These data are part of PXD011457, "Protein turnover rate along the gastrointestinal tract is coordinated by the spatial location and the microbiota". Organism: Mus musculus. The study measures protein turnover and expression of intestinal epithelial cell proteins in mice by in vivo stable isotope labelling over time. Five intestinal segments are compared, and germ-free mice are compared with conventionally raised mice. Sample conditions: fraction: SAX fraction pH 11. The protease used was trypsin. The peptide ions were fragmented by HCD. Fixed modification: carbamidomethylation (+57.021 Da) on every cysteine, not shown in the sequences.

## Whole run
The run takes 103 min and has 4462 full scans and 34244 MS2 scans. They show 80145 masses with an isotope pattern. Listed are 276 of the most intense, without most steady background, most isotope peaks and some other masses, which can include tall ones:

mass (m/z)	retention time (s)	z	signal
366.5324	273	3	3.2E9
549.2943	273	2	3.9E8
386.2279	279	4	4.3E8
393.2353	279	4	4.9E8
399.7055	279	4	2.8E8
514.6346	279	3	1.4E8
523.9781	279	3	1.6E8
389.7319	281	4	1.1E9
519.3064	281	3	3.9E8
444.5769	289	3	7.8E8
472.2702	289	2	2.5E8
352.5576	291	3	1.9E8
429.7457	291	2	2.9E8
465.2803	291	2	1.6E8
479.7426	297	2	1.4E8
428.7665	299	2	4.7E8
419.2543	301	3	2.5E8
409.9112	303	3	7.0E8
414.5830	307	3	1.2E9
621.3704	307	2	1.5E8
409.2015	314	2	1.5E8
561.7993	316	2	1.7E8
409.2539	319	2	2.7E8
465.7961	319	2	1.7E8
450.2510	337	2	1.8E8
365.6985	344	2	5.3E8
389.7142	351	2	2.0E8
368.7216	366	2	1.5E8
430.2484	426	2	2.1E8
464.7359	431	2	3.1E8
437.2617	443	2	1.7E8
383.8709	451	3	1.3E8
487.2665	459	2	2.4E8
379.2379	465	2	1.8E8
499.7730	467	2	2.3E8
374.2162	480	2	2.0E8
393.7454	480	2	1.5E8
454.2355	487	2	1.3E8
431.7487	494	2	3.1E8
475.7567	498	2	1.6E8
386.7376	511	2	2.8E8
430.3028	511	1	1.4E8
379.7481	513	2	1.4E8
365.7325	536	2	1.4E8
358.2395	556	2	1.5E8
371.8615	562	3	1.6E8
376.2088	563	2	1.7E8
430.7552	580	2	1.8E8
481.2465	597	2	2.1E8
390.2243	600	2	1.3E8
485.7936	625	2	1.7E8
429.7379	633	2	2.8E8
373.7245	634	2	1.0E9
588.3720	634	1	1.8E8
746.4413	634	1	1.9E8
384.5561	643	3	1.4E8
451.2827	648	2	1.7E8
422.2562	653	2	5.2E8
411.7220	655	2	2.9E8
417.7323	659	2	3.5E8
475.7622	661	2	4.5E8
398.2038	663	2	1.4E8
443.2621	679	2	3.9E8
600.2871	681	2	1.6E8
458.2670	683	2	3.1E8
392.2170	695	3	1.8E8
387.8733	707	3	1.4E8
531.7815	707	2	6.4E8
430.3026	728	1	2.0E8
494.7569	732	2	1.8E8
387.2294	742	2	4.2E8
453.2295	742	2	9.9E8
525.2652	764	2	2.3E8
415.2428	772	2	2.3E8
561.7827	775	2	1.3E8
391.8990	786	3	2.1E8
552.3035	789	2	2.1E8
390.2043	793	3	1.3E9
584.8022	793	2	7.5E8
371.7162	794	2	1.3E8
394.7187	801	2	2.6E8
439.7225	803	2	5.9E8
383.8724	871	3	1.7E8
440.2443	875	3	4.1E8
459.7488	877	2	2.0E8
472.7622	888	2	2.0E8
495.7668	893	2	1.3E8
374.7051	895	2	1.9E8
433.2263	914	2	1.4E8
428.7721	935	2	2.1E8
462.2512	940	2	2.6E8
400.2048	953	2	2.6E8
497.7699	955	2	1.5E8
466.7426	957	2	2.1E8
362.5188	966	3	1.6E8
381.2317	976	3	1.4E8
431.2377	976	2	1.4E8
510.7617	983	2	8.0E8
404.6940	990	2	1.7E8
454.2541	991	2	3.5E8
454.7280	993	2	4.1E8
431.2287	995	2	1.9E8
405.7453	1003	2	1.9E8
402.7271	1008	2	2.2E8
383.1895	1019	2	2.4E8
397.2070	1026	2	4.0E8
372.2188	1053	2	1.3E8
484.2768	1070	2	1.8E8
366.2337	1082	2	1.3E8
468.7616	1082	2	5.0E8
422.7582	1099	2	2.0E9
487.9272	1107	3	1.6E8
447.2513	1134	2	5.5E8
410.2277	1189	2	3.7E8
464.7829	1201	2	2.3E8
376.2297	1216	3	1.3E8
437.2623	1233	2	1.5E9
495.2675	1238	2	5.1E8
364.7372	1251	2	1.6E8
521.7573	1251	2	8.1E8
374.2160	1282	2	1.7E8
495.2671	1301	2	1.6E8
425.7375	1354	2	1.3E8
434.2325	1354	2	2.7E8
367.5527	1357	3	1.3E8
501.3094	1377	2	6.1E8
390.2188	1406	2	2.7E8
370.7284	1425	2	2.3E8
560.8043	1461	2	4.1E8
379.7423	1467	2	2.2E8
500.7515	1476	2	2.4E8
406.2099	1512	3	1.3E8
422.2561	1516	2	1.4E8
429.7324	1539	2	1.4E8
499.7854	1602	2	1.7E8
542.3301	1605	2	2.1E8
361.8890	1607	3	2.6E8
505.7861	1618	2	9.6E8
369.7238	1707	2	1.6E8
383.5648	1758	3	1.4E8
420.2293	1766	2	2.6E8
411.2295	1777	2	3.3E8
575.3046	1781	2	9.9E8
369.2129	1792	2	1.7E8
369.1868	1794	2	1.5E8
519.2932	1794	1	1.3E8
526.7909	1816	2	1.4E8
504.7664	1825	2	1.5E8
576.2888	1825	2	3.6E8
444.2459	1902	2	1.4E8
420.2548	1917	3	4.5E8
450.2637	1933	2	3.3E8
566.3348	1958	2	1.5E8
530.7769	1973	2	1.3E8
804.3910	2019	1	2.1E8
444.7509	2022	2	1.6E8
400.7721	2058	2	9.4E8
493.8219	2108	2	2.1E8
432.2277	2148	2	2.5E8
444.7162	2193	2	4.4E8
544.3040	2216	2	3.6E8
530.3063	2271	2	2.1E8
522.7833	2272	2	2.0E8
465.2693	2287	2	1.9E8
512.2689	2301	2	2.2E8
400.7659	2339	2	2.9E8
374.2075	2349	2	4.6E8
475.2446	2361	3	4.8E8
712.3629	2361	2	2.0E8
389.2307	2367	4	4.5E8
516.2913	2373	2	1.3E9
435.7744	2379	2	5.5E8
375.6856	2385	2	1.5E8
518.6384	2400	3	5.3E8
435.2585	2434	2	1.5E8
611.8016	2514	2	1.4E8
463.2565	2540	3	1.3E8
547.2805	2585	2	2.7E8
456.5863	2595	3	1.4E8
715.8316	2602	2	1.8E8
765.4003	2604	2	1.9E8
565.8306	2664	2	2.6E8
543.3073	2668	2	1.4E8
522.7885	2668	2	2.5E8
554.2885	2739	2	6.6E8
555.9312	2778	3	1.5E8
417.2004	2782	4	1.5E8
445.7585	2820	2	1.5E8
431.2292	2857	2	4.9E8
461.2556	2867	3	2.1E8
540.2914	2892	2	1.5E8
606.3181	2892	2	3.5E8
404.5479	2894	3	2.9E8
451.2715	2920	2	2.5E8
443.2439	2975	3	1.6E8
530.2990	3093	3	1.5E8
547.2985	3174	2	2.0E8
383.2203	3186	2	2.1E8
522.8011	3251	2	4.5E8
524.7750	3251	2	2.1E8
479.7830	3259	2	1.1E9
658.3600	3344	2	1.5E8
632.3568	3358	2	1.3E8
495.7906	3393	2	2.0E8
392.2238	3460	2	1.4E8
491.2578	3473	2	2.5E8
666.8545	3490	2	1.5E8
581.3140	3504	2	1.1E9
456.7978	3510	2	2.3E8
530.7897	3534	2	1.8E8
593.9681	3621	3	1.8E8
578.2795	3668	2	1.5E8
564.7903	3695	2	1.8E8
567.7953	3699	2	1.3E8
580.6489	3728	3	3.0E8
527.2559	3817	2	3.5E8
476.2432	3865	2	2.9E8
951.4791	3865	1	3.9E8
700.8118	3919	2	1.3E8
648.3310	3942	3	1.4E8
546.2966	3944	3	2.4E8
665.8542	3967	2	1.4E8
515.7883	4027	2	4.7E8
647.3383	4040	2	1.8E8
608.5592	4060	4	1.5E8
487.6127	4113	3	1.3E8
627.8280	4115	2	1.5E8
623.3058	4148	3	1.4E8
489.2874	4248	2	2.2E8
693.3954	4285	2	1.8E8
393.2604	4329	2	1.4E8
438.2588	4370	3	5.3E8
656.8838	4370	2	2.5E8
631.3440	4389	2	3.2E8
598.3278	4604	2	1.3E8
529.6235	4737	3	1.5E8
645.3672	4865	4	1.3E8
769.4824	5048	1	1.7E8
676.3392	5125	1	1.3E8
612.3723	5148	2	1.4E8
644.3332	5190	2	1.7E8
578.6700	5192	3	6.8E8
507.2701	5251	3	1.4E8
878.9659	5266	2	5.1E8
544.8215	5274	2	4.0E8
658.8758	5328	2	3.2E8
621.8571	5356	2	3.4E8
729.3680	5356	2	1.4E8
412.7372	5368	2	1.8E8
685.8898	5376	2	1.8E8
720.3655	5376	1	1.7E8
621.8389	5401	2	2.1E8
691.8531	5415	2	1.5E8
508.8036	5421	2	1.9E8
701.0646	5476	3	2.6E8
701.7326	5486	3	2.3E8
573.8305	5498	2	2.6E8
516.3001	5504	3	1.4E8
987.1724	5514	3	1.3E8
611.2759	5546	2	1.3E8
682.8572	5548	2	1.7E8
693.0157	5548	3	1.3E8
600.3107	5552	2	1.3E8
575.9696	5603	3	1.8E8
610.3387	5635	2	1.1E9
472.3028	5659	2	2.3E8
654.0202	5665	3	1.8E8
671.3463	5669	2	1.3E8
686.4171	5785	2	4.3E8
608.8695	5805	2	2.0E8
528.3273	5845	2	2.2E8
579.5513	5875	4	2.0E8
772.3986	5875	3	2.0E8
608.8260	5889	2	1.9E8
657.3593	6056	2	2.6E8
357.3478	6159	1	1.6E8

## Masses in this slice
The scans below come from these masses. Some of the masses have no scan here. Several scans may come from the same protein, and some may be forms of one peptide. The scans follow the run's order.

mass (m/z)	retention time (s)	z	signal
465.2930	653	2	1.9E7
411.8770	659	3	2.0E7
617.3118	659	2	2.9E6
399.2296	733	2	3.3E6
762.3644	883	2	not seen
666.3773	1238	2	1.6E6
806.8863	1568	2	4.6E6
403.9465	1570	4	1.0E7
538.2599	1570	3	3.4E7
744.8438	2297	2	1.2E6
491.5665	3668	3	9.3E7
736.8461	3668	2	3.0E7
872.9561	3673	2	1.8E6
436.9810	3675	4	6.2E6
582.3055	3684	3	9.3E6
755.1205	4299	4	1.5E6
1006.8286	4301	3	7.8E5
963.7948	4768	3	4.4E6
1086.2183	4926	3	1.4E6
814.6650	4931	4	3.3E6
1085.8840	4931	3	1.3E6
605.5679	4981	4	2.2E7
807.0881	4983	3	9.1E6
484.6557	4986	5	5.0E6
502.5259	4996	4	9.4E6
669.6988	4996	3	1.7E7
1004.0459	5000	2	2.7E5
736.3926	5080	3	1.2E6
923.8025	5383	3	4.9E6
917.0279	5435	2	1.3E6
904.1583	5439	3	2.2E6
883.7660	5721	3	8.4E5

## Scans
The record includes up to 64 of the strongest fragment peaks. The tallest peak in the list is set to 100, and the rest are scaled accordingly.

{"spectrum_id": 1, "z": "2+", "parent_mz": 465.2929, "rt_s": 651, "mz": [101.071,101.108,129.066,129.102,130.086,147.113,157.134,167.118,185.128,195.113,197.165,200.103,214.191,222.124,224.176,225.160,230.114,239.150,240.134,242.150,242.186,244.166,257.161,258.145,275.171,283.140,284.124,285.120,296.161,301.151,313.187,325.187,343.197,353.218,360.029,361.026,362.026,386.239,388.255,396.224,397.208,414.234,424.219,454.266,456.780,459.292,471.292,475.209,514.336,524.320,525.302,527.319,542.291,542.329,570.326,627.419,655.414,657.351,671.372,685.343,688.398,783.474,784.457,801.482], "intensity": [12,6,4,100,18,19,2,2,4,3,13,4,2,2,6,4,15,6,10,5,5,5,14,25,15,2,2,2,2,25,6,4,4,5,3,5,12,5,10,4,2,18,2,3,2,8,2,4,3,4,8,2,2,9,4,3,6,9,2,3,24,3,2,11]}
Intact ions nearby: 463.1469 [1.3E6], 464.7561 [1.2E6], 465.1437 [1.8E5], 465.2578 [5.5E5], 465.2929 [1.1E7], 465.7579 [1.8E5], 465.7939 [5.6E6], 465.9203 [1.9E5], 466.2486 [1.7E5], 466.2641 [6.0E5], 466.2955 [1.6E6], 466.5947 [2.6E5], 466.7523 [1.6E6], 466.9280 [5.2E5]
Proposed peptide: KLTQAIQK, probability 99%
Protein: Small ribosomal subunit protein mS40 (Mrps18b, Q99N84)
Annotated peaks: y1-H2O at 129.102, TQA internal at 301.151, y2-NH3 at 258.145, y6 at 688.398, y1 at 147.113, LTQA internal at 414.234, y1-NH3 at 130.086, y2 at 275.171, y2-H2O at 257.161, immonium Q at 101.071, y7 at 801.482, y3 at 388.255, b5 at 542.329, y4 at 459.292, b5-NH3 at 525.302, b2-H2O at 224.176, QAI internal at 313.187, a1 at 101.108, b6 at 655.414, b2 at 242.186, b2-NH3 at 225.160, LTQ internal at 343.197, y5-NH3 at 570.326, LTQ-H2O internal at 325.187, b5-H2O at 524.320, a6 at 627.419, b4-NH3 at 454.266, b7 at 783.474, a5 at 514.336, precursor-NH3 2+ at 456.780, TQA-H2O internal at 283.140, y7-NH3 at 784.457, y6-NH3 at 671.372, a2 at 214.191, b4 at 471.292

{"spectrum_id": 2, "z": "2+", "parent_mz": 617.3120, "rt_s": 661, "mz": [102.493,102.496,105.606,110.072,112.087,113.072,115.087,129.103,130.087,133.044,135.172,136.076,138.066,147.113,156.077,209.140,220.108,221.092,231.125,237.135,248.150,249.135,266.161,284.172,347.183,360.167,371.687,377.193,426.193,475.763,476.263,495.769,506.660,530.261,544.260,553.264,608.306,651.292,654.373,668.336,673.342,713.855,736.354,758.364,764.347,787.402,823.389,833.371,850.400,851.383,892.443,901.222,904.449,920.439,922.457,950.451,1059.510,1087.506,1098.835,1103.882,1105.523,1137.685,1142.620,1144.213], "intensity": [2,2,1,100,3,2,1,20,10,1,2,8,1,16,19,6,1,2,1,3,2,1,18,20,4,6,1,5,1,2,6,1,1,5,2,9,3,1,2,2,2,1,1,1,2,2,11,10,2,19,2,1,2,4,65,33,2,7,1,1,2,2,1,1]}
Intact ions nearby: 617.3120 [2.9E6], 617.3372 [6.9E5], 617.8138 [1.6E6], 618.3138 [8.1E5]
Proposed peptide: YGRVAGCSVHK, probability 99%
Protein: RNA-binding protein Raly (Raly, Q64012)
Annotated peaks: immonium H at 110.072, a9 at 922.457, b9 at 950.451, y2 at 284.172, y1-H2O at 129.103, b8 at 851.383, y2-H2O at 266.161, y1 at 147.113, a8 at 823.389, y1-NH3 at 130.087, b8-H2O at 833.371, immonium Y at 136.076, b10 at 1087.506, b3-NH3 at 360.167, VH-CO internal at 209.140, b4 at 476.263, b3 at 377.193, VH internal at 237.135, precursor-H2O 2+ at 608.306, immonium R-NH3 at 112.087, b10 2+ at 544.260, a10 at 1059.510, b2 at 221.092, b7 at 764.347, y7 at 758.364, a7 at 736.354, immonium C(cam) at 133.044, b8 2+ at 426.193

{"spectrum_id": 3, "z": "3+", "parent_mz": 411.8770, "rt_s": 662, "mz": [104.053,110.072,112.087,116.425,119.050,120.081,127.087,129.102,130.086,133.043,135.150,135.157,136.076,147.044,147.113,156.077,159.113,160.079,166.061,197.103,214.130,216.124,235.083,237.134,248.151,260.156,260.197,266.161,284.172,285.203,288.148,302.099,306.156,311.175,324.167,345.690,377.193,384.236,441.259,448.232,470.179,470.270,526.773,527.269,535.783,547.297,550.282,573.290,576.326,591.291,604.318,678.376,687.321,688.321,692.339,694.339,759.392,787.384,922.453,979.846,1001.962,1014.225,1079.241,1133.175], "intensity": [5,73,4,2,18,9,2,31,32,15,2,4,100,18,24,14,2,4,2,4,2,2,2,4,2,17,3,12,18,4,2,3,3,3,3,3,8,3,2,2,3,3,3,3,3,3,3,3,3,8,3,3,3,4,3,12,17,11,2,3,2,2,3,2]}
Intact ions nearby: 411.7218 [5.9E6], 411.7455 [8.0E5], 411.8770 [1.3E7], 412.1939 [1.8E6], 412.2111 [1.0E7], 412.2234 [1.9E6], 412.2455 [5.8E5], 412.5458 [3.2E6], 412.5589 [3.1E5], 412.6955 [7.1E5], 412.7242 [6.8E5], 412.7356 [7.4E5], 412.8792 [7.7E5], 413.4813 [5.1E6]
Same neutral mass as scan 2, at another charge and at about the same time. Shared peaks include scan 2's b3, y1 and y2.
Proposed peptide: YGRVAGCSVHK, probability 99%
Protein: RNA-binding protein Raly (Raly, Q64012)
Annotated peaks: immonium Y at 136.076, immonium H at 110.072, y1-NH3 at 130.086, y1-H2O at 129.102, y1 at 147.113, y2 at 284.172, immonium C(cam) at 133.043, y2-H2O at 266.161, b3 at 377.193, VH internal at 237.134, immonium R-NH3 at 112.087, SVH internal at 324.167, SVH-H2O internal at 306.156, b5 at 547.297, a6 at 576.326, b6 at 604.318, y10-NH3 2+ at 527.269, y10-H2O 2+ at 526.773, GRVA internal at 384.236, y6 at 687.321, y4 at 470.270, y10 2+ at 535.783, GR internal at 214.130

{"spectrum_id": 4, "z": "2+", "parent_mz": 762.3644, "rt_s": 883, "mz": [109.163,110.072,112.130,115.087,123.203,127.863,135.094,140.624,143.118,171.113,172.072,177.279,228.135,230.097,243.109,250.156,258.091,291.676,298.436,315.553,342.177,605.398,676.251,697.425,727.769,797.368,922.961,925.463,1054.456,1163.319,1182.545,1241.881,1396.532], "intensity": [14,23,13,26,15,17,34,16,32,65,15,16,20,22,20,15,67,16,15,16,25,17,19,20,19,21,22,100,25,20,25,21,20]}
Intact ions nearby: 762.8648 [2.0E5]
Proposed peptide: VAGNPCPICRDHK, probability 90%
Protein: Small ribosomal subunit protein mS40 (Mrps18b, Q99N84)
Annotated peaks: y7 at 925.463, b2 at 171.113, a2 at 143.118, b4 at 342.177, y9 at 1182.545, immonium H at 110.072, b3 at 228.135, AGN internal at 243.109

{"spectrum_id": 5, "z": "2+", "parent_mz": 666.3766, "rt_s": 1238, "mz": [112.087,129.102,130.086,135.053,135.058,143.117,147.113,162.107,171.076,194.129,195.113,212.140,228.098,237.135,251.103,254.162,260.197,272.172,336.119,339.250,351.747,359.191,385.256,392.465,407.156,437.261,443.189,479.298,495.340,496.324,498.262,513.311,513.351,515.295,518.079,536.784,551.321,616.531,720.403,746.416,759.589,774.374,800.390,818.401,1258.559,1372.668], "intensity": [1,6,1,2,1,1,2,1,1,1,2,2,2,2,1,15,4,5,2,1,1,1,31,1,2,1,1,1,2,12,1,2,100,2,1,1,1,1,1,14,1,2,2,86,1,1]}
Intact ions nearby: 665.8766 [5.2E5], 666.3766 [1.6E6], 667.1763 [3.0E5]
Proposed peptide: STGLRTSDPRLK isolated at M+1, probability 90%
Protein: Glutaminase kidney isoform, mitochondrial (Gls, D3Z7P3)
Annotated peaks: y4 at 513.351, b8 at 818.401, PR internal at 254.162, y4-NH3 at 496.324, y1-H2O at 129.102, y2 at 260.197, y1 at 147.113, b5 at 515.295, b8-H2O at 800.390, b3-H2O at 228.098, y4-H2O at 495.340, immonium R-NH3 at 112.087, b2-H2O at 171.076, y1-NH3 at 130.086, b5-NH3 at 498.262, b4 at 359.191

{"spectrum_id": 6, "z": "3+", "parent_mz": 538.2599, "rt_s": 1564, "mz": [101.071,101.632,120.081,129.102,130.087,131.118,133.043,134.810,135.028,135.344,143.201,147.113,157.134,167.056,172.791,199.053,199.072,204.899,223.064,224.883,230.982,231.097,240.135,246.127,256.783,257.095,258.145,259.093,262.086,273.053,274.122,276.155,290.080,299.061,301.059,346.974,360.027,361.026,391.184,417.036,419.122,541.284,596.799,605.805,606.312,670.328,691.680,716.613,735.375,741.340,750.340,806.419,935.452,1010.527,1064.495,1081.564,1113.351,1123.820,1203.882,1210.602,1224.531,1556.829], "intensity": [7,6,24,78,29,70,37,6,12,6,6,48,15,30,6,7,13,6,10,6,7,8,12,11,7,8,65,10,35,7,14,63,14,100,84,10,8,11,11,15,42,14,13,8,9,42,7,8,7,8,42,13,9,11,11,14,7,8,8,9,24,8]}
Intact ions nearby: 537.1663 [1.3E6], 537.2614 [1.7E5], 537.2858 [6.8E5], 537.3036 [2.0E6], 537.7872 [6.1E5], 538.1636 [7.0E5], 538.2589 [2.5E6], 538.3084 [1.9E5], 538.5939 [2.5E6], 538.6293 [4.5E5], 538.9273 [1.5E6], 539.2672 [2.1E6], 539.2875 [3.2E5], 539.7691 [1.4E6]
Proposed peptide: ICEEAFTRSKDEK, probability 99%
Protein: 2-oxoglutarate dehydrogenase complex component E1 (Ogdh, Q60597)
Annotated peaks: y1-H2O at 129.102, y2-H2O at 258.145, y2 at 276.155, y1 at 147.113, y11 2+ at 670.328, CEE internal at 419.122, y12 2+ at 750.340, immonium C(cam) at 133.043, y1-NH3 at 130.087, immonium F at 120.081, y9 2+ at 541.284, b2 at 274.122, y9 at 1081.564, y10-H2O 2+ at 596.799, y8 at 1010.527, a2 at 246.127, y3 at 391.184, y10 at 1210.602, y5 at 606.312, y10 2+ at 605.805, y12-H2O 2+ at 741.340

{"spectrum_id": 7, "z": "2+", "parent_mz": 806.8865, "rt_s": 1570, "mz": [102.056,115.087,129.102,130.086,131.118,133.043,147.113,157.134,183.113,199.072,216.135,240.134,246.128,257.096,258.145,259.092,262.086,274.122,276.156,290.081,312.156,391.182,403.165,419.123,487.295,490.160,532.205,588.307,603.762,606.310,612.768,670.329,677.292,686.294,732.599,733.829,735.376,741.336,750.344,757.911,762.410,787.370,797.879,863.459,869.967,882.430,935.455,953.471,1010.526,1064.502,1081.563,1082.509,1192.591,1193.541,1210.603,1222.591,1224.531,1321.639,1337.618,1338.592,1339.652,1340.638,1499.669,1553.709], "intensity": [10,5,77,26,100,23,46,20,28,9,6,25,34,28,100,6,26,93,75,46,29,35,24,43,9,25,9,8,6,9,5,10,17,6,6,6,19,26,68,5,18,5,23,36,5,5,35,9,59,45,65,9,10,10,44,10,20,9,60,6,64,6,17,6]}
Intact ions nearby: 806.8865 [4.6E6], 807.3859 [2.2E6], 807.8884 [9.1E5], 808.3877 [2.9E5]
Same neutral mass as scan 6, in a different charge state and at about the same time. The peaks in common include that scan's y2, y3, y5, y8, y9, y10, y11 2+ and y12 2+.
Proposed peptide: ICEEAFTRSKDEK, probability 99%
Protein: 2-oxoglutarate dehydrogenase complex component E1 (Ogdh, Q60597)
Annotated peaks: y2-H2O at 258.145, b2 at 274.122, y1-H2O at 129.102, y2 at 276.156, y12 2+ at 750.344, y9 at 1081.563, y11 at 1339.652, b11 at 1337.618, y8 at 1010.526, CE internal at 290.081, y1 at 147.113, y10 at 1210.603, CEE internal at 419.123, y7 at 863.459, y3 at 391.182, a2 at 246.128, CE-CO internal at 262.086, y12-H2O 2+ at 741.336, y1-NH3 at 130.086, CEEA internal at 490.160, b3 at 403.165, immonium C(cam) at 133.043, precursor-H2O 2+ at 797.879, y6 at 762.410, y12 at 1499.669, y11 2+ at 670.329, y10-H2O at 1192.591, immonium E at 102.056, b10 at 1222.591, b4 at 532.205, y11-H2O at 1321.639, y5 at 606.310, b12 2+ at 733.829, EE internal at 259.092, SK internal at 216.135

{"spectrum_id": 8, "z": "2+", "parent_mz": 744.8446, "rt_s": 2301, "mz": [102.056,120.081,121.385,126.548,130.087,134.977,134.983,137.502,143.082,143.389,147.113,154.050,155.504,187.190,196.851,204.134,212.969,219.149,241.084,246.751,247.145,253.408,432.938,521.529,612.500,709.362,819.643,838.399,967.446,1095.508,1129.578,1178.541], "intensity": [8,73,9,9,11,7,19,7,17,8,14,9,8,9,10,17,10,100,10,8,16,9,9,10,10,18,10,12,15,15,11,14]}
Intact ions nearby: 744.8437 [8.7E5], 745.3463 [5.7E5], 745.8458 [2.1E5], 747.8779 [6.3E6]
Proposed peptide: FVM[Oxidation]QEEFSRDGK, probability 99%
Protein: Protein disulfide-isomerase A3 (Pdia3, P27773)
Annotated peaks: a2 at 219.149, immonium F at 120.081, y6 at 709.362, y2 at 204.134, b2 at 247.145, y9 at 1095.508, y8 at 967.446, y1 at 147.113, y10-CH4SO at 1178.541, y7 at 838.399, y1-NH3 at 130.087, immonium E at 102.056

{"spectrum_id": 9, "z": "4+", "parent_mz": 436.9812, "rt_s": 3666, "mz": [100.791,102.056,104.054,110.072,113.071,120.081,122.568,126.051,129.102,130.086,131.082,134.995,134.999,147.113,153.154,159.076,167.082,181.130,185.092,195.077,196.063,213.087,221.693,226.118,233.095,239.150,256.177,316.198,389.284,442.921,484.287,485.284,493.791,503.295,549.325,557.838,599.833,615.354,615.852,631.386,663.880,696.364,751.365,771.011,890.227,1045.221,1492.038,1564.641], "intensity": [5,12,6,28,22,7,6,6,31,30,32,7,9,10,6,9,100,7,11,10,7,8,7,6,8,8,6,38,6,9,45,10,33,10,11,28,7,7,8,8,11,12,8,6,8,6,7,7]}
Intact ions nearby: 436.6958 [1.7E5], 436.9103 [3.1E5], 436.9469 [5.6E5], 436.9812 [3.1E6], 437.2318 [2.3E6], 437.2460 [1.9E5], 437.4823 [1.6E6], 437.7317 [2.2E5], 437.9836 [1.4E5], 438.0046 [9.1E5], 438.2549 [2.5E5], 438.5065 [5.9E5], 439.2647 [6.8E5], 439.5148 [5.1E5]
Proposed peptide: EMGTPDVRIDTRLNK, probability 90%
Protein: Large ribosomal subunit protein eL31 (Rpl31, P62900)
Annotated peaks: DVRI internal at 484.287, y5 2+ at 316.198, y2 2+ at 131.082, y1-H2O at 129.102, y1-NH3 at 130.086, y9 2+ at 557.838, a1 at 102.056, PDVRID internal at 696.364, y9-NH3 2+ at 549.325, y11 2+ at 663.880, y1 at 147.113, TRLN internal at 485.284, y11 3+ at 442.921, y5 at 631.386, y10 2+ M+1 at 615.852, a2 at 233.095, y10 2+ at 615.354, immonium M at 104.054, y2-NH3 2+ at 122.568

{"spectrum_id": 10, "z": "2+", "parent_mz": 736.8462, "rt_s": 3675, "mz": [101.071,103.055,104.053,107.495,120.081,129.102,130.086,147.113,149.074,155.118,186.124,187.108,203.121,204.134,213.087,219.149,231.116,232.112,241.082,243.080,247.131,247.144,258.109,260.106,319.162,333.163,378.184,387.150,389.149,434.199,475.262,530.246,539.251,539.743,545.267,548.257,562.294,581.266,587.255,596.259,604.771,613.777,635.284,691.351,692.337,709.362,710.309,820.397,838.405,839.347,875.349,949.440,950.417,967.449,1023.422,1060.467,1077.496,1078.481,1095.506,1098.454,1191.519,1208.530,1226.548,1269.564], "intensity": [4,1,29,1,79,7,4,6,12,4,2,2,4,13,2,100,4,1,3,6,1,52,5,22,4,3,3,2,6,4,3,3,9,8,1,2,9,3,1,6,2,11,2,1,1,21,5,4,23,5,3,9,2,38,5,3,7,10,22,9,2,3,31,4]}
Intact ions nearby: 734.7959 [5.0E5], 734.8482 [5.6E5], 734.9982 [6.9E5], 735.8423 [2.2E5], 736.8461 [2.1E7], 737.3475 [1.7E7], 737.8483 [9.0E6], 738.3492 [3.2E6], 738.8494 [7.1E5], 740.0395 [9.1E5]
Relative to scan 8, the neutral mass is about 16.00 Da lighter. Recurring here: that scan's b2, y1, y2, y6, y7, y8 and y9.
Proposed peptide: FVMQEEFSRDGK, probability 99%
Protein: Protein disulfide-isomerase A3 (Pdia3, P27773)
Annotated peaks: a2 at 219.149, immonium F at 120.081, b2 at 247.144, y8 at 967.449, y10 at 1226.548, immonium M at 104.053, y7 at 838.405, MQ internal at 260.106, y9 at 1095.506, y6 at 709.362, y2 at 204.134, y10 2+ at 613.777, y9-NH3 at 1078.481, y9-H2O 2+ at 539.251, y5 at 562.294, y8-H2O at 949.440, y9-NH3 2+ at 539.743, y9-H2O at 1077.496, y1-H2O at 129.102, MQE internal at 389.149, y1 at 147.113, QE internal at 258.109, y7-H2O at 820.397, y1-NH3 at 130.086, y3 at 319.162, b10 at 1269.564, immonium Q at 101.071, VM-CO internal at 203.121, VM internal at 231.116, y4 at 475.262, b3 at 378.184, y10-H2O at 1208.530, y2-H2O at 186.124, y10-H2O 2+ at 604.771, y2-NH3 at 187.108, b5 at 635.284, QEE internal at 387.150, y9 2+ at 548.257, y8-NH3 at 950.417, y6-H2O at 691.351, MQ-CO internal at 232.112, y5-NH3 at 545.267, y6-NH3 at 692.337

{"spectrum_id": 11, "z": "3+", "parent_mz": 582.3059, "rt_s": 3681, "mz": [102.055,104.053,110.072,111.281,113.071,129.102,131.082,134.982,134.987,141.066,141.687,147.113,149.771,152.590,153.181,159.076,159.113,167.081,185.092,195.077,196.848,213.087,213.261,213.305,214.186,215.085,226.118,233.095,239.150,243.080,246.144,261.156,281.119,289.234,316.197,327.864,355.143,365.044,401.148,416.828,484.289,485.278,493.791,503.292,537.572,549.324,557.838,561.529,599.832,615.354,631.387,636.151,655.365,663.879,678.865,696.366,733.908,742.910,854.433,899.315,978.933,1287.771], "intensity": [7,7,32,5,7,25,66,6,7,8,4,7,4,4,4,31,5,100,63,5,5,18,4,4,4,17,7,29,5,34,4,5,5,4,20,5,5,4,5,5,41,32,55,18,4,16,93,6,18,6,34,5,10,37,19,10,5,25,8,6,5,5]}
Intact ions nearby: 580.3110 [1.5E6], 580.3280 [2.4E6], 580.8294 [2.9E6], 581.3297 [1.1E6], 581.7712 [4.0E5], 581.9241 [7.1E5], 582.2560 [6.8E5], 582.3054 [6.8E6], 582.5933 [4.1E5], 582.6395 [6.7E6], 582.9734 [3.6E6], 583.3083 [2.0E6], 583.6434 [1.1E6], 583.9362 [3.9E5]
The same neutral mass as scan 9, at another charge and at about the same time. Recurring here: scan 9's y1, y2 2+, y5, y5 2+, y9 2+, y10 2+ and y11 2+.
Proposed peptide: EMGTPDVRIDTRLNK, probability 99%
Protein: Large ribosomal subunit protein eL31 (Rpl31, P62900)
Annotated peaks: y9 2+ at 557.838, y2 2+ at 131.082, DVRI internal at 484.289, y11 2+ at 663.879, b2-H2O at 243.080, y5 at 631.387, a2 at 233.095, y1-H2O at 129.102, y13 2+ at 742.910, y5 2+ at 316.197, y9-NH3 2+ at 549.324, PDVRID internal at 696.366, y11-NH3 2+ at 655.365, y1 at 147.113, a1 at 102.055, immonium M at 104.053, y10 2+ at 615.354, y13-H2O 2+ at 733.908, b4-H2O at 401.148, y2 at 261.156

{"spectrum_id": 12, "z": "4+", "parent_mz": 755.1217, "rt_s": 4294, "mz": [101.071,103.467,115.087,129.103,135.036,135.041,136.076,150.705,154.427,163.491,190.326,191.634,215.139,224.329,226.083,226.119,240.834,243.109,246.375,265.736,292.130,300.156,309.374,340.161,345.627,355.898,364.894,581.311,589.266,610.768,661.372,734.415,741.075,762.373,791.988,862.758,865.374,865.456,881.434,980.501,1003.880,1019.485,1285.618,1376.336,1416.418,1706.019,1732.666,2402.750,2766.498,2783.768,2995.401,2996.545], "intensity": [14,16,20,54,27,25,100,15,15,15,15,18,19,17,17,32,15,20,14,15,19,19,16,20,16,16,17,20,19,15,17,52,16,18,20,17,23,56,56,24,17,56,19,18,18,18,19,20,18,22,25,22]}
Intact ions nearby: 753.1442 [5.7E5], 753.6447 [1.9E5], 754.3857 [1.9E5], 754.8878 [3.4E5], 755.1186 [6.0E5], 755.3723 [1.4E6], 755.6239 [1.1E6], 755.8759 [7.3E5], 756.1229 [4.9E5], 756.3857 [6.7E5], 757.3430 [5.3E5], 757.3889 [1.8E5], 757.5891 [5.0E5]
Proposed peptide: KTTTYTQGVPQNQGDLEYQMSTTARAK, probability 60%; none of these, probability 40%
Protein: Junction plakoglobin (Jup, Q02257), if the peptide is right
Annotated peaks: immonium Y at 136.076, y18 2+ at 1019.485, y8 at 865.456, b8 at 881.434, y1-H2O at 129.103, y7 at 734.415, b9 at 980.501, PQN internal at 340.161, y11 at 1285.618, immonium Q at 101.071

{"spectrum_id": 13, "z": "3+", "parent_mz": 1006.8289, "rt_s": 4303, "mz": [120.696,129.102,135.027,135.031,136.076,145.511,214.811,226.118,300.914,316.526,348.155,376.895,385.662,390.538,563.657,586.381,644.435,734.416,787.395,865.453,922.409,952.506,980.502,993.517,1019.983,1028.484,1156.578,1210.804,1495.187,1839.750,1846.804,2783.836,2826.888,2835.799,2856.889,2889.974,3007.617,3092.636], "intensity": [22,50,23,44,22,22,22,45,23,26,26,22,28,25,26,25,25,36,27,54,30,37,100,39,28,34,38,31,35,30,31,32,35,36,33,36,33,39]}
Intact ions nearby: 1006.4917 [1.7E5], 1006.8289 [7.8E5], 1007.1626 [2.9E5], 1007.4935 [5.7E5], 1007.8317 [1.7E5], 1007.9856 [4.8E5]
Proposed peptide: KTTTYTQGVPQNQGDLEYQMSTTARAK isolated at M+1, probability 50%; KTTTYTQGVPQN[Deamidated]QGDLEYQMSTTARAK, probability 5%; none of these, probability 45%
A deamidated peptide is hard to tell from a heavier isotope of the unmodified one.
Protein: Junction plakoglobin (Jup, Q02257), if the peptide is right
Annotated peaks under the best match: b9 at 980.502, y8 at 865.453, y1-H2O at 129.102, y9 at 993.517, y10 at 1156.578, a9 at 952.506, y7 at 734.416, immonium Y at 136.076

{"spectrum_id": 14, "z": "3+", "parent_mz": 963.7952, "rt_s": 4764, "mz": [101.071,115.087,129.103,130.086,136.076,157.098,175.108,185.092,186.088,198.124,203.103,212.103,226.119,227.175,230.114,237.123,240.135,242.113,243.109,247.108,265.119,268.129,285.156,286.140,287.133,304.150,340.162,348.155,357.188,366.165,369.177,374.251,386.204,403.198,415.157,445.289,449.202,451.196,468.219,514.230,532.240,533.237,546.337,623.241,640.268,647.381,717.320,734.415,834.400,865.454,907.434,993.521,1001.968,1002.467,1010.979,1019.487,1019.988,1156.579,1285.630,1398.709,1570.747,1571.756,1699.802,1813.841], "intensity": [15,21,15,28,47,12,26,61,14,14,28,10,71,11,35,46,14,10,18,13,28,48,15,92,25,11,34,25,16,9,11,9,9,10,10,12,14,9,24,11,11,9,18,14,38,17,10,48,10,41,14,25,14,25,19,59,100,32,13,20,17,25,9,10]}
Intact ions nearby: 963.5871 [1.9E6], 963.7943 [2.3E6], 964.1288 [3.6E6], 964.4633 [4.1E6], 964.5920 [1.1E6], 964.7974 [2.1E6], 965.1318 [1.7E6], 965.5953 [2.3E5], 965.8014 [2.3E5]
Proposed peptide: TTTYTQGVPQNQGDLEYQMSTTARAK, probability 99%
Protein: Junction plakoglobin (Jup, Q02257)
Annotated peaks: y18 2+ M+1 at 1019.988, b3-H2O at 286.140, PQ internal at 226.119, b2-H2O at 185.092, y18 2+ at 1019.487, y7 at 734.415, immonium Y at 136.076, TY-CO internal at 237.123, y8 at 865.454, PQNQGD internal at 640.268, TQ internal at 230.114, PQN internal at 340.162, y10 at 1156.579, TY internal at 265.119, b2 at 203.103, y1-NH3 at 130.086, a2 at 175.108, TQG internal at 287.133, y9 at 993.521, TTY-H2O internal at 348.155, y14 M+1 at 1571.756, PQNQ internal at 468.219, y12 at 1398.709, y18-NH3 2+ at 1010.979, QN internal at 243.109, y5 at 546.337, y14 at 1570.747, y6 at 647.381, immonium Q at 101.071, y1-H2O at 129.103, QGV internal at 285.156, PQ-CO internal at 198.124, QG internal at 186.088, b4-H2O at 449.202, TY-H2O internal at 247.108, y11 at 1285.630, GV internal at 157.098, y4 at 445.289, b3 at 304.150, TQ-H2O internal at 212.103, NQGD internal at 415.157, b8-H2O at 834.400, TTY internal at 366.165, y3 at 374.251, TQGV internal at 386.204

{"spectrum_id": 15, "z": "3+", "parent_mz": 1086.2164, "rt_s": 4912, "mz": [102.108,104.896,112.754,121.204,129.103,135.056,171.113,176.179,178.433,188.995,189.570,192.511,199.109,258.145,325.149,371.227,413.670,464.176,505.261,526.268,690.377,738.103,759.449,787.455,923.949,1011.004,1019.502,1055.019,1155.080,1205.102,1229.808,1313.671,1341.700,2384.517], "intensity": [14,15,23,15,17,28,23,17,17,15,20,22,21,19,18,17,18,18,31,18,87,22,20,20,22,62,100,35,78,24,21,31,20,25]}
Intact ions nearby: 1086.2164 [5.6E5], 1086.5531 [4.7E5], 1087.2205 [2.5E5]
Proposed peptide: SSGPTSLFAVTVAPPGARQGQQQAGGDGKTEQK isolated at M+1, probability 60%; none of these, probability 40%
Protein: Heterogeneous nuclear ribonucleoprotein U (Hnrnpu, Q8VEK3), if the peptide is right
Annotated peaks: y20 2+ at 1019.502, y6 at 690.377, y23 2+ at 1155.080, y21 2+ at 1055.019, y26 2+ at 1313.671, y4 at 505.261, AV internal at 171.113, PT internal at 199.109, y2-NH3 at 258.145, y1-H2O at 129.103, AVTV internal at 371.227

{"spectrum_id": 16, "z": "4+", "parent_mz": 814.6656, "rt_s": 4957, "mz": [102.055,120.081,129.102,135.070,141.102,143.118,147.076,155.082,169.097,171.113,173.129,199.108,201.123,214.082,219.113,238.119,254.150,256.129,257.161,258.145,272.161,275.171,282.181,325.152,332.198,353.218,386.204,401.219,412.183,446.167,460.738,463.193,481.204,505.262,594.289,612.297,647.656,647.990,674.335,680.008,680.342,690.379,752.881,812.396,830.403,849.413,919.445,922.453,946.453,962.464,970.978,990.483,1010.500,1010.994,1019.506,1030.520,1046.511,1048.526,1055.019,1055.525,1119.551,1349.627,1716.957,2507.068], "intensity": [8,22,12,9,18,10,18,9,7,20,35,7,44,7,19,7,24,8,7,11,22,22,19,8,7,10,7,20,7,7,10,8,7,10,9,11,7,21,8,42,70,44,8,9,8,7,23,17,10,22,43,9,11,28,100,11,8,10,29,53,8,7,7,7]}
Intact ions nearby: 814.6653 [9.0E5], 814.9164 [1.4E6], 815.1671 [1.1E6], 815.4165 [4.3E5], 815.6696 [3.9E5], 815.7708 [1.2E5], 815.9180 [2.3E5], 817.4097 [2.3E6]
Proposed peptide: SSGPTSLFAVTVAPPGARQGQQQAGGDGKTEQK, probability 90%
Protein: Heterogeneous nuclear ribonucleoprotein U (Hnrnpu, Q8VEK3)
Annotated peaks: y20 2+ at 1019.506, y20 3+ M+1 at 680.342, y21 2+ M+1 at 1055.525, y6 at 690.379, SL internal at 201.123, y19 2+ at 970.978, y20 3+ at 680.008, SL-CO internal at 173.129, y21 2+ at 1055.019, y20-NH3 2+ at 1010.994, AVT-H2O internal at 254.150, y9 at 919.445, AVT internal at 272.161, immonium F at 120.081, y19-NH3 2+ at 962.464, y2 at 275.171, AV internal at 171.113, FA internal at 219.113, a2 at 147.076, AP-CO internal at 141.102, y18 2+ at 922.453, y1-H2O at 129.102, b11-H2O at 1030.520, b7-H2O at 612.297, y2-NH3 at 258.145, y20-H2O 2+ at 1010.500, y4 at 505.262, b11 at 1048.526, AV-CO internal at 143.118, GP internal at 155.082, y10 at 990.483, y21-NH3 2+ at 1046.511, immonium E at 102.055, GPT internal at 256.129, b9-H2O at 830.403, y2-H2O at 257.161, PT internal at 199.108, b5-H2O at 412.183, GPT-H2O internal at 238.119, y3-H2O at 386.204, LFA internal at 332.198, AP internal at 169.097, y19 3+ at 647.656, b3-H2O at 214.082, y16-H2O 2+ at 849.413

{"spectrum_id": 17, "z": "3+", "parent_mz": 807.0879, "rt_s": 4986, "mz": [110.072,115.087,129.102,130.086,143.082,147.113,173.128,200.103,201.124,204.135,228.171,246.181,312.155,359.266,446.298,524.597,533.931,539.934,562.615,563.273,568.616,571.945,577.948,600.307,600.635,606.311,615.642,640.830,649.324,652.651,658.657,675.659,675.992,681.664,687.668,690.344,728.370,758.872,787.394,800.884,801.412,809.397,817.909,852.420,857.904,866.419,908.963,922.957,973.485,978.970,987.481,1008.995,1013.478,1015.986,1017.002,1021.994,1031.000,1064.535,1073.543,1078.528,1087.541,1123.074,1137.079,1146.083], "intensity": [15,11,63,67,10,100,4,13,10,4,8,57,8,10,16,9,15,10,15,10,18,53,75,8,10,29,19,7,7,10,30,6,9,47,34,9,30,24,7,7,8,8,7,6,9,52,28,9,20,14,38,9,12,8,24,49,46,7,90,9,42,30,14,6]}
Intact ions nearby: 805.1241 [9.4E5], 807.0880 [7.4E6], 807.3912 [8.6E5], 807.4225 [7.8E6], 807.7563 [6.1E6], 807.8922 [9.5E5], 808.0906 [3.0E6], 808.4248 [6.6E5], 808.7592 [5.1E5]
Proposed peptide: AASNLRDNYRFAHTNIESLVK, probability 99%
Protein: Protein disulfide-isomerase A3 (Pdia3, P27773)
Annotated peaks: y1 at 147.113, y1-NH3 at 130.086, y1-H2O at 129.102, y2 at 246.181, b15 2+ at 866.419, b18-H2O 2+ at 1021.994, b18 2+ at 1031.000, b19 2+ at 1087.541, b17 2+ at 987.481, b7 at 728.370, b13 2+ at 758.872, y4 at 446.298, immonium H at 110.072, b17-NH3 2+ at 978.970, b20 2+ at 1137.079, a2 at 115.087, SL internal at 201.124, b2 at 143.082, y3 at 359.266, b16 2+ at 922.957, b19-H2O 2+ at 1078.528, b12 2+ at 690.344, b15-NH3 2+ at 857.904, precursor-NH3 3+ at 801.412, y2-H2O at 228.171, b14 2+ at 809.397, b14-NH3 2+ at 800.884, SL-CO internal at 173.128

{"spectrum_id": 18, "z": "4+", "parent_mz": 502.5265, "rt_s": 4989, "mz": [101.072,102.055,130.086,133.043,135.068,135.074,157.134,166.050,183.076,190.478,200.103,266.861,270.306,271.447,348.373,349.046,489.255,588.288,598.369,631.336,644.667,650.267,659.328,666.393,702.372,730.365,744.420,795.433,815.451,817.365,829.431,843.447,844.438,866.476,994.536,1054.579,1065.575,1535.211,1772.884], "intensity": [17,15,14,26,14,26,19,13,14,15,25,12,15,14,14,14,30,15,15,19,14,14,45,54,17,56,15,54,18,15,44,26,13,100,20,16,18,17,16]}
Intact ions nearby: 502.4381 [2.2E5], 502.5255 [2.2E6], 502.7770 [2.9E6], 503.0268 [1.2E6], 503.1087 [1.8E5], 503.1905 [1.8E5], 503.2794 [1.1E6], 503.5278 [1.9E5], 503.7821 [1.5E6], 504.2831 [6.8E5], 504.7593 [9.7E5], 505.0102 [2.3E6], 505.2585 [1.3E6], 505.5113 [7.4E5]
Proposed peptide: VATRGLCAIAQAESLRYK, probability 90%
Protein: Small ribosomal subunit protein uS3 (Rps3, P62908)
Annotated peaks: y7 at 866.476, y5 at 666.393, y6 at 795.433, b8 at 829.431, y8-NH3 2+ at 489.255, immonium C(cam) at 133.043, y8 at 994.536, y9 at 1065.575, immonium Q at 101.072, b6 at 598.369, immonium E at 102.055, y1-NH3 at 130.086

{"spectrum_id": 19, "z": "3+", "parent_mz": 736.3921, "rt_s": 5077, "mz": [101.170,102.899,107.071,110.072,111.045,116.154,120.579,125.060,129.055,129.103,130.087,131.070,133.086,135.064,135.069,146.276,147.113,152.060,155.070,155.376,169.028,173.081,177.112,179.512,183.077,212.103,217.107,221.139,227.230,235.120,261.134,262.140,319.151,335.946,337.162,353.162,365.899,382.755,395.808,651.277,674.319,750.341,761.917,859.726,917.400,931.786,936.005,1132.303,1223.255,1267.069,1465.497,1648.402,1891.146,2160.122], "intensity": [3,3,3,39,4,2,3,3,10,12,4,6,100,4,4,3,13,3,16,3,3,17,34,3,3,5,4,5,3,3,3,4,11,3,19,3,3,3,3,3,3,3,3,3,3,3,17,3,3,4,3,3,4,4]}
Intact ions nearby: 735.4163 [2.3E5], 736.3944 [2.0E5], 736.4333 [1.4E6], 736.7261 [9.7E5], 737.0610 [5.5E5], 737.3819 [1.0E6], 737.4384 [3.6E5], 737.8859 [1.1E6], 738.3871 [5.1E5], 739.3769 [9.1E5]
Proposed peptide: AQHPNIVTVREIVVGSNMDK, probability 90%
Protein: Cyclin-dependent kinase 11B (Cdk11b, P24788)
Annotated peaks: immonium H at 110.072, b3 at 337.162, y17 2+ at 936.005, y1 at 147.113, y1-H2O at 129.103, b3-H2O at 319.151, y2 at 262.140, y1-NH3 at 130.087, y7 at 750.341, y6 at 651.277, b2-NH3 at 183.077

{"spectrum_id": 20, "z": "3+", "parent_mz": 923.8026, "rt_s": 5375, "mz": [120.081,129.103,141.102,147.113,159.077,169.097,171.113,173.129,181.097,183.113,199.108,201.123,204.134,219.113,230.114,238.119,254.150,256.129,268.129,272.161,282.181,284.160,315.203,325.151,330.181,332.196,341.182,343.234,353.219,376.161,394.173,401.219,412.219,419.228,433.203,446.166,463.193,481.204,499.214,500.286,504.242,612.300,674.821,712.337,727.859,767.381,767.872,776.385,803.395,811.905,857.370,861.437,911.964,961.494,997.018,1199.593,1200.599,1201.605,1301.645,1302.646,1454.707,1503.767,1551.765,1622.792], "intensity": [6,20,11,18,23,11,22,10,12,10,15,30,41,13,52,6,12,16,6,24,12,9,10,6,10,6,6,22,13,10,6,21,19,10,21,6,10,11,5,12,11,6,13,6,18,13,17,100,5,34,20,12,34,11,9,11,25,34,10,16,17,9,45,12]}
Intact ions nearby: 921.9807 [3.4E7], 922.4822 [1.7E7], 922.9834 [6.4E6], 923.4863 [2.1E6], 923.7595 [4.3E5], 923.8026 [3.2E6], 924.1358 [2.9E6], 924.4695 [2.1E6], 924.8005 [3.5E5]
Relative to scan 16, this peptide measures about 486.25 Da lighter. Shifted by that mass, divided by the ion's charge: scan 16's y6 to 204.134 (y2 here), y9 to 433.203 (y5 here), y10 to 504.242 (y6 here), y19 2+ to 727.859 (y15 2+ here), y20 2+ to 776.385 (y16 2+ here).
Proposed peptide: SSGPTSLFAVTVAPPGARQGQQQAGGDGK, probability 90%
Protein: Heterogeneous nuclear ribonucleoprotein U (Hnrnpu, Q8VEK3)
Annotated peaks: y16 2+ at 776.385, y16 at 1551.765, y2 at 204.134, y17 2+ at 811.905, y19 2+ at 911.964, SL internal at 201.123, AVT internal at 272.161, AV internal at 171.113, y5 at 433.203, y1-H2O at 129.103, y15 2+ at 727.859, y1 at 147.113, y15 at 1454.707, y16-NH3 2+ at 767.872, GPT internal at 256.129, PT internal at 199.108, y16-H2O 2+ at 767.381, FA internal at 219.113, y17 at 1622.792, PT-H2O internal at 181.097, AVT-H2O internal at 254.150, y18 2+ at 861.437, y6 at 504.242, AP internal at 169.097, AP-CO internal at 141.102, y20 2+ at 961.494, SL-H2O internal at 183.113, SL-CO internal at 173.129, SLFA internal at 419.228, y21 2+ at 997.018, immonium F at 120.081, LFA internal at 332.196, GPT-H2O internal at 238.119, b7-H2O at 612.300, y17-NH3 2+ at 803.395, b6-H2O at 499.214

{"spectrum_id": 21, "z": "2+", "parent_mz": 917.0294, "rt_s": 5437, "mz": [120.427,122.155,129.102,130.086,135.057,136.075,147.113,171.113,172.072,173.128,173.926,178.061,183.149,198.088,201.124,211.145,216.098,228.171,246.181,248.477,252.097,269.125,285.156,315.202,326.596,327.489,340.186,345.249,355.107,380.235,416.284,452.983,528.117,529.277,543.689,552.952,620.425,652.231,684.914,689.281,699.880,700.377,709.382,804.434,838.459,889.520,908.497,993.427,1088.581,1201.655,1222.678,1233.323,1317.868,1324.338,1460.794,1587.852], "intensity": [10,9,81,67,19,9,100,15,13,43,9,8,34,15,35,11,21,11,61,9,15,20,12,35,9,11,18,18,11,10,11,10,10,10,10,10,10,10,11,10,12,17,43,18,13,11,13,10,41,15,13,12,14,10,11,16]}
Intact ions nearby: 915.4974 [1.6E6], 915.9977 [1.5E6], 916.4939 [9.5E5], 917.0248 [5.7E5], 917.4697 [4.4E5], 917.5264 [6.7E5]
Proposed peptide: SINSRVFIGNLNTAVVK isolated at M+1, probability 95%
Protein: RNA-binding protein Raly (Raly, Q64012)
Annotated peaks: y1 at 147.113, y1-H2O at 129.102, y1-NH3 at 130.086, y2 at 246.181, a2 at 173.128, b10 at 1088.581, b2 at 201.124, y3 at 345.249, b7 at 804.434, b13-NH3 2+ at 700.377, b11 at 1201.655, b13-H2O 2+ at 699.880, IGN internal at 285.156, y4 at 416.284, y2-H2O at 228.171

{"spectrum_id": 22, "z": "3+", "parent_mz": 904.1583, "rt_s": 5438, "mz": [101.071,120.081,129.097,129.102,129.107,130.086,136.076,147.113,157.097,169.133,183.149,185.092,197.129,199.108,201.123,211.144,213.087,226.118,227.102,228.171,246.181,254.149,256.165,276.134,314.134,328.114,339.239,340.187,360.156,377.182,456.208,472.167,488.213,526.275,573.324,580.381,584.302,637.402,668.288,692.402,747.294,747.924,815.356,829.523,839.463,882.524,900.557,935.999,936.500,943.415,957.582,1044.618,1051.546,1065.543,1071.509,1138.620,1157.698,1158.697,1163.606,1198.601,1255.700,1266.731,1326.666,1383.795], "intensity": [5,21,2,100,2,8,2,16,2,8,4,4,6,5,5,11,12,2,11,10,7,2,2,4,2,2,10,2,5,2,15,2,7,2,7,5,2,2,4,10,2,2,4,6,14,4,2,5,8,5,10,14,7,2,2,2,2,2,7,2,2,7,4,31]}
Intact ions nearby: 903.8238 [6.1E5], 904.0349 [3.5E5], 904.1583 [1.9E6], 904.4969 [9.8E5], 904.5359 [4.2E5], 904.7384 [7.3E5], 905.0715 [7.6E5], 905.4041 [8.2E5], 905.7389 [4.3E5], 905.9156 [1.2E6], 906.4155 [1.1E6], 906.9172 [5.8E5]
Proposed peptide: VGVKPVGSDPDFQPELSGAGSRLAVVK isolated at M+1, probability 99%
Protein: Thioredoxin-like protein 1 (Txnl1, Q8CDN6)
Annotated peaks: a2 at 129.102, y14 at 1383.795, immonium F at 120.081, y1 at 147.113, PVGSD internal at 456.208, y11 at 1044.618, b9 at 839.463, DP internal at 213.087, PE internal at 227.102, y14 2+ at 692.402, y10 at 957.582, a3 at 228.171, y1-NH3 at 130.086, b10 at 936.500, PV-CO internal at 169.133, b11 at 1051.546, y2 at 246.181, y23 2+ at 1163.606, PDFQ internal at 488.213, PV internal at 197.129, y8 at 829.523, y18 2+ at 935.999, PE-CO internal at 199.108, LS internal at 201.123, b6 at 580.381, immonium Q at 101.071, PDF internal at 360.156, FQ internal at 276.134, b13 at 1326.666, DP-CO internal at 185.092, PVG internal at 254.149, y12 M+1 at 1158.697, y12 at 1157.698, y9 at 900.557, PEL internal at 340.187, b12 at 1198.601, b3 at 256.165, b2 at 157.097, b11 2+ at 526.275, b7 at 637.402, y15-NH3 2+ at 747.924, y21 2+ at 1065.543, QP internal at 226.118, DPD internal at 328.114

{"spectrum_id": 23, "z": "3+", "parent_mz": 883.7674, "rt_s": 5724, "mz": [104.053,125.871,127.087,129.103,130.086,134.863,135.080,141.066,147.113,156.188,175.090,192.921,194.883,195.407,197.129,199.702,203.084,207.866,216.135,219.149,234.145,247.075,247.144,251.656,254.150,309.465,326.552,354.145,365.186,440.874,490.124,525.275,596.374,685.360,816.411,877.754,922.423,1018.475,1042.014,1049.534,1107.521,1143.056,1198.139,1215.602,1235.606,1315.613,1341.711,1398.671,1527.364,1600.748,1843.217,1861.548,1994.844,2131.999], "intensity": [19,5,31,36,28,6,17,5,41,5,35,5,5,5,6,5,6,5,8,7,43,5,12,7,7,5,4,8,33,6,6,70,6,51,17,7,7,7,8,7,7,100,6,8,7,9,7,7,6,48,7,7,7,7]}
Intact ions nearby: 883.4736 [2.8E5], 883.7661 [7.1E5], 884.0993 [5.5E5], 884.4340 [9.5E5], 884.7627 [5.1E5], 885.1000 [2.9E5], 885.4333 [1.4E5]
Proposed peptide: AMDNMTVRVPEAVADVRQSVDMSK, probability 90%
Protein: Adrenodoxin, mitochondrial (Fdx1, P46656)
Annotated peaks: b21 2+ at 1143.056, y9 2+ at 525.275, b15 at 1600.748, y2 at 234.145, y1 at 147.113, y1-H2O at 129.103, a2 at 175.090, y3 at 365.186, y1-NH3 at 130.086, immonium M at 104.053, y15 2+ at 816.411, b12 at 1315.613, y22-NH3 2+ at 1215.602, y2-H2O at 216.135, y11 at 1235.606, b9 at 1018.475, precursor-H2O 3+ at 877.754, y9 at 1049.534, b2 at 203.084, VP internal at 197.129, MD internal at 247.075

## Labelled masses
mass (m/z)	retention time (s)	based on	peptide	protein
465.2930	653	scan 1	KLTQAIQK	Mrps18b
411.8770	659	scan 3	YGRVAGCSVHK	Raly
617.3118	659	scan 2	YGRVAGCSVHK	Raly
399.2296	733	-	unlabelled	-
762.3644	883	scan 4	VAGNPCPICRDHK	Mrps18b
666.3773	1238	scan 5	STGLRTSDPRLK isolated at M+1	Gls
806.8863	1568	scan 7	ICEEAFTRSKDEK	Ogdh
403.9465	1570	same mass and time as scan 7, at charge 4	ICEEAFTRSKDEK	Ogdh
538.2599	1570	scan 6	ICEEAFTRSKDEK	Ogdh
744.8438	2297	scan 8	FVM[Oxidation]QEEFSRDGK	Pdia3
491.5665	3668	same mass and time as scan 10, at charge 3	FVMQEEFSRDGK	Pdia3
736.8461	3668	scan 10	FVMQEEFSRDGK	Pdia3
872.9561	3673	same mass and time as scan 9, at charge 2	EMGTPDVRIDTRLNK	Rpl31
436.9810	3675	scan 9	EMGTPDVRIDTRLNK	Rpl31
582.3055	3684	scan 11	EMGTPDVRIDTRLNK	Rpl31
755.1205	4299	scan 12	KTTTYTQGVPQNQGDLEYQMSTTARAK (uncertain)	Jup, if the peptide is right
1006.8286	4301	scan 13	KTTTYTQGVPQNQGDLEYQMSTTARAK isolated at M+1 (uncertain)	Jup, if the peptide is right
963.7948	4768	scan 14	TTTYTQGVPQNQGDLEYQMSTTARAK	Jup
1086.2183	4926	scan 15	SSGPTSLFAVTVAPPGARQGQQQAGGDGKTEQK isolated at M+1 (uncertain)	Hnrnpu, if the peptide is right
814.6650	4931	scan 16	SSGPTSLFAVTVAPPGARQGQQQAGGDGKTEQK	Hnrnpu
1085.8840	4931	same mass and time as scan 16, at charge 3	SSGPTSLFAVTVAPPGARQGQQQAGGDGKTEQK	Hnrnpu
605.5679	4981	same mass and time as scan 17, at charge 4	AASNLRDNYRFAHTNIESLVK	Pdia3
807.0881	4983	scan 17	AASNLRDNYRFAHTNIESLVK	Pdia3
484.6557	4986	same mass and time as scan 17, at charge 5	AASNLRDNYRFAHTNIESLVK	Pdia3
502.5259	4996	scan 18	VATRGLCAIAQAESLRYK	Rps3
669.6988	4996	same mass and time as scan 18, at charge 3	VATRGLCAIAQAESLRYK	Rps3
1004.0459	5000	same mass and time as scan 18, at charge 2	VATRGLCAIAQAESLRYK	Rps3
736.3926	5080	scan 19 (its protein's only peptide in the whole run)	AQHPNIVTVREIVVGSNMDK	Cdk11b (rests on one peptide)
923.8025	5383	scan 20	SSGPTSLFAVTVAPPGARQGQQQAGGDGK	Hnrnpu
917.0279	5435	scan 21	SINSRVFIGNLNTAVVK isolated at M+1	Raly
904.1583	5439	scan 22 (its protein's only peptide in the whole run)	VGVKPVGSDPDFQPELSGAGSRLAVVK isolated at M+1	Txnl1 (rests on one peptide)
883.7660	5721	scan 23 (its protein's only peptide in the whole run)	AMDNMTVRVPEAVADVRQSVDMSK	Fdx1 (rests on one peptide)

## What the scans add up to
- Scans 1 and 4: 2 peptides of Small ribosomal subunit protein mS40 (Mrps18b, Q99N84). These scans cover residues 98-110 and 147-154 of its 254 residues.
- Scans 2, 3 and 21: 2 peptides of RNA-binding protein Raly (Raly, Q64012). These scans cover residues 18-34 and 45-55 of its 312 residues.
- Scans 8, 10 and 17: 2 peptides of Protein disulfide-isomerase A3 (Pdia3, P27773). These scans cover residues 174-194 and 336-347 of its 505 residues.
- Scans 16 and 20: 2 peptides of Heterogeneous nuclear ribonucleoprotein U (Hnrnpu, Q8VEK3). These scans cover residues 182-214 of its 800 residues. Scan 15 may belong here too.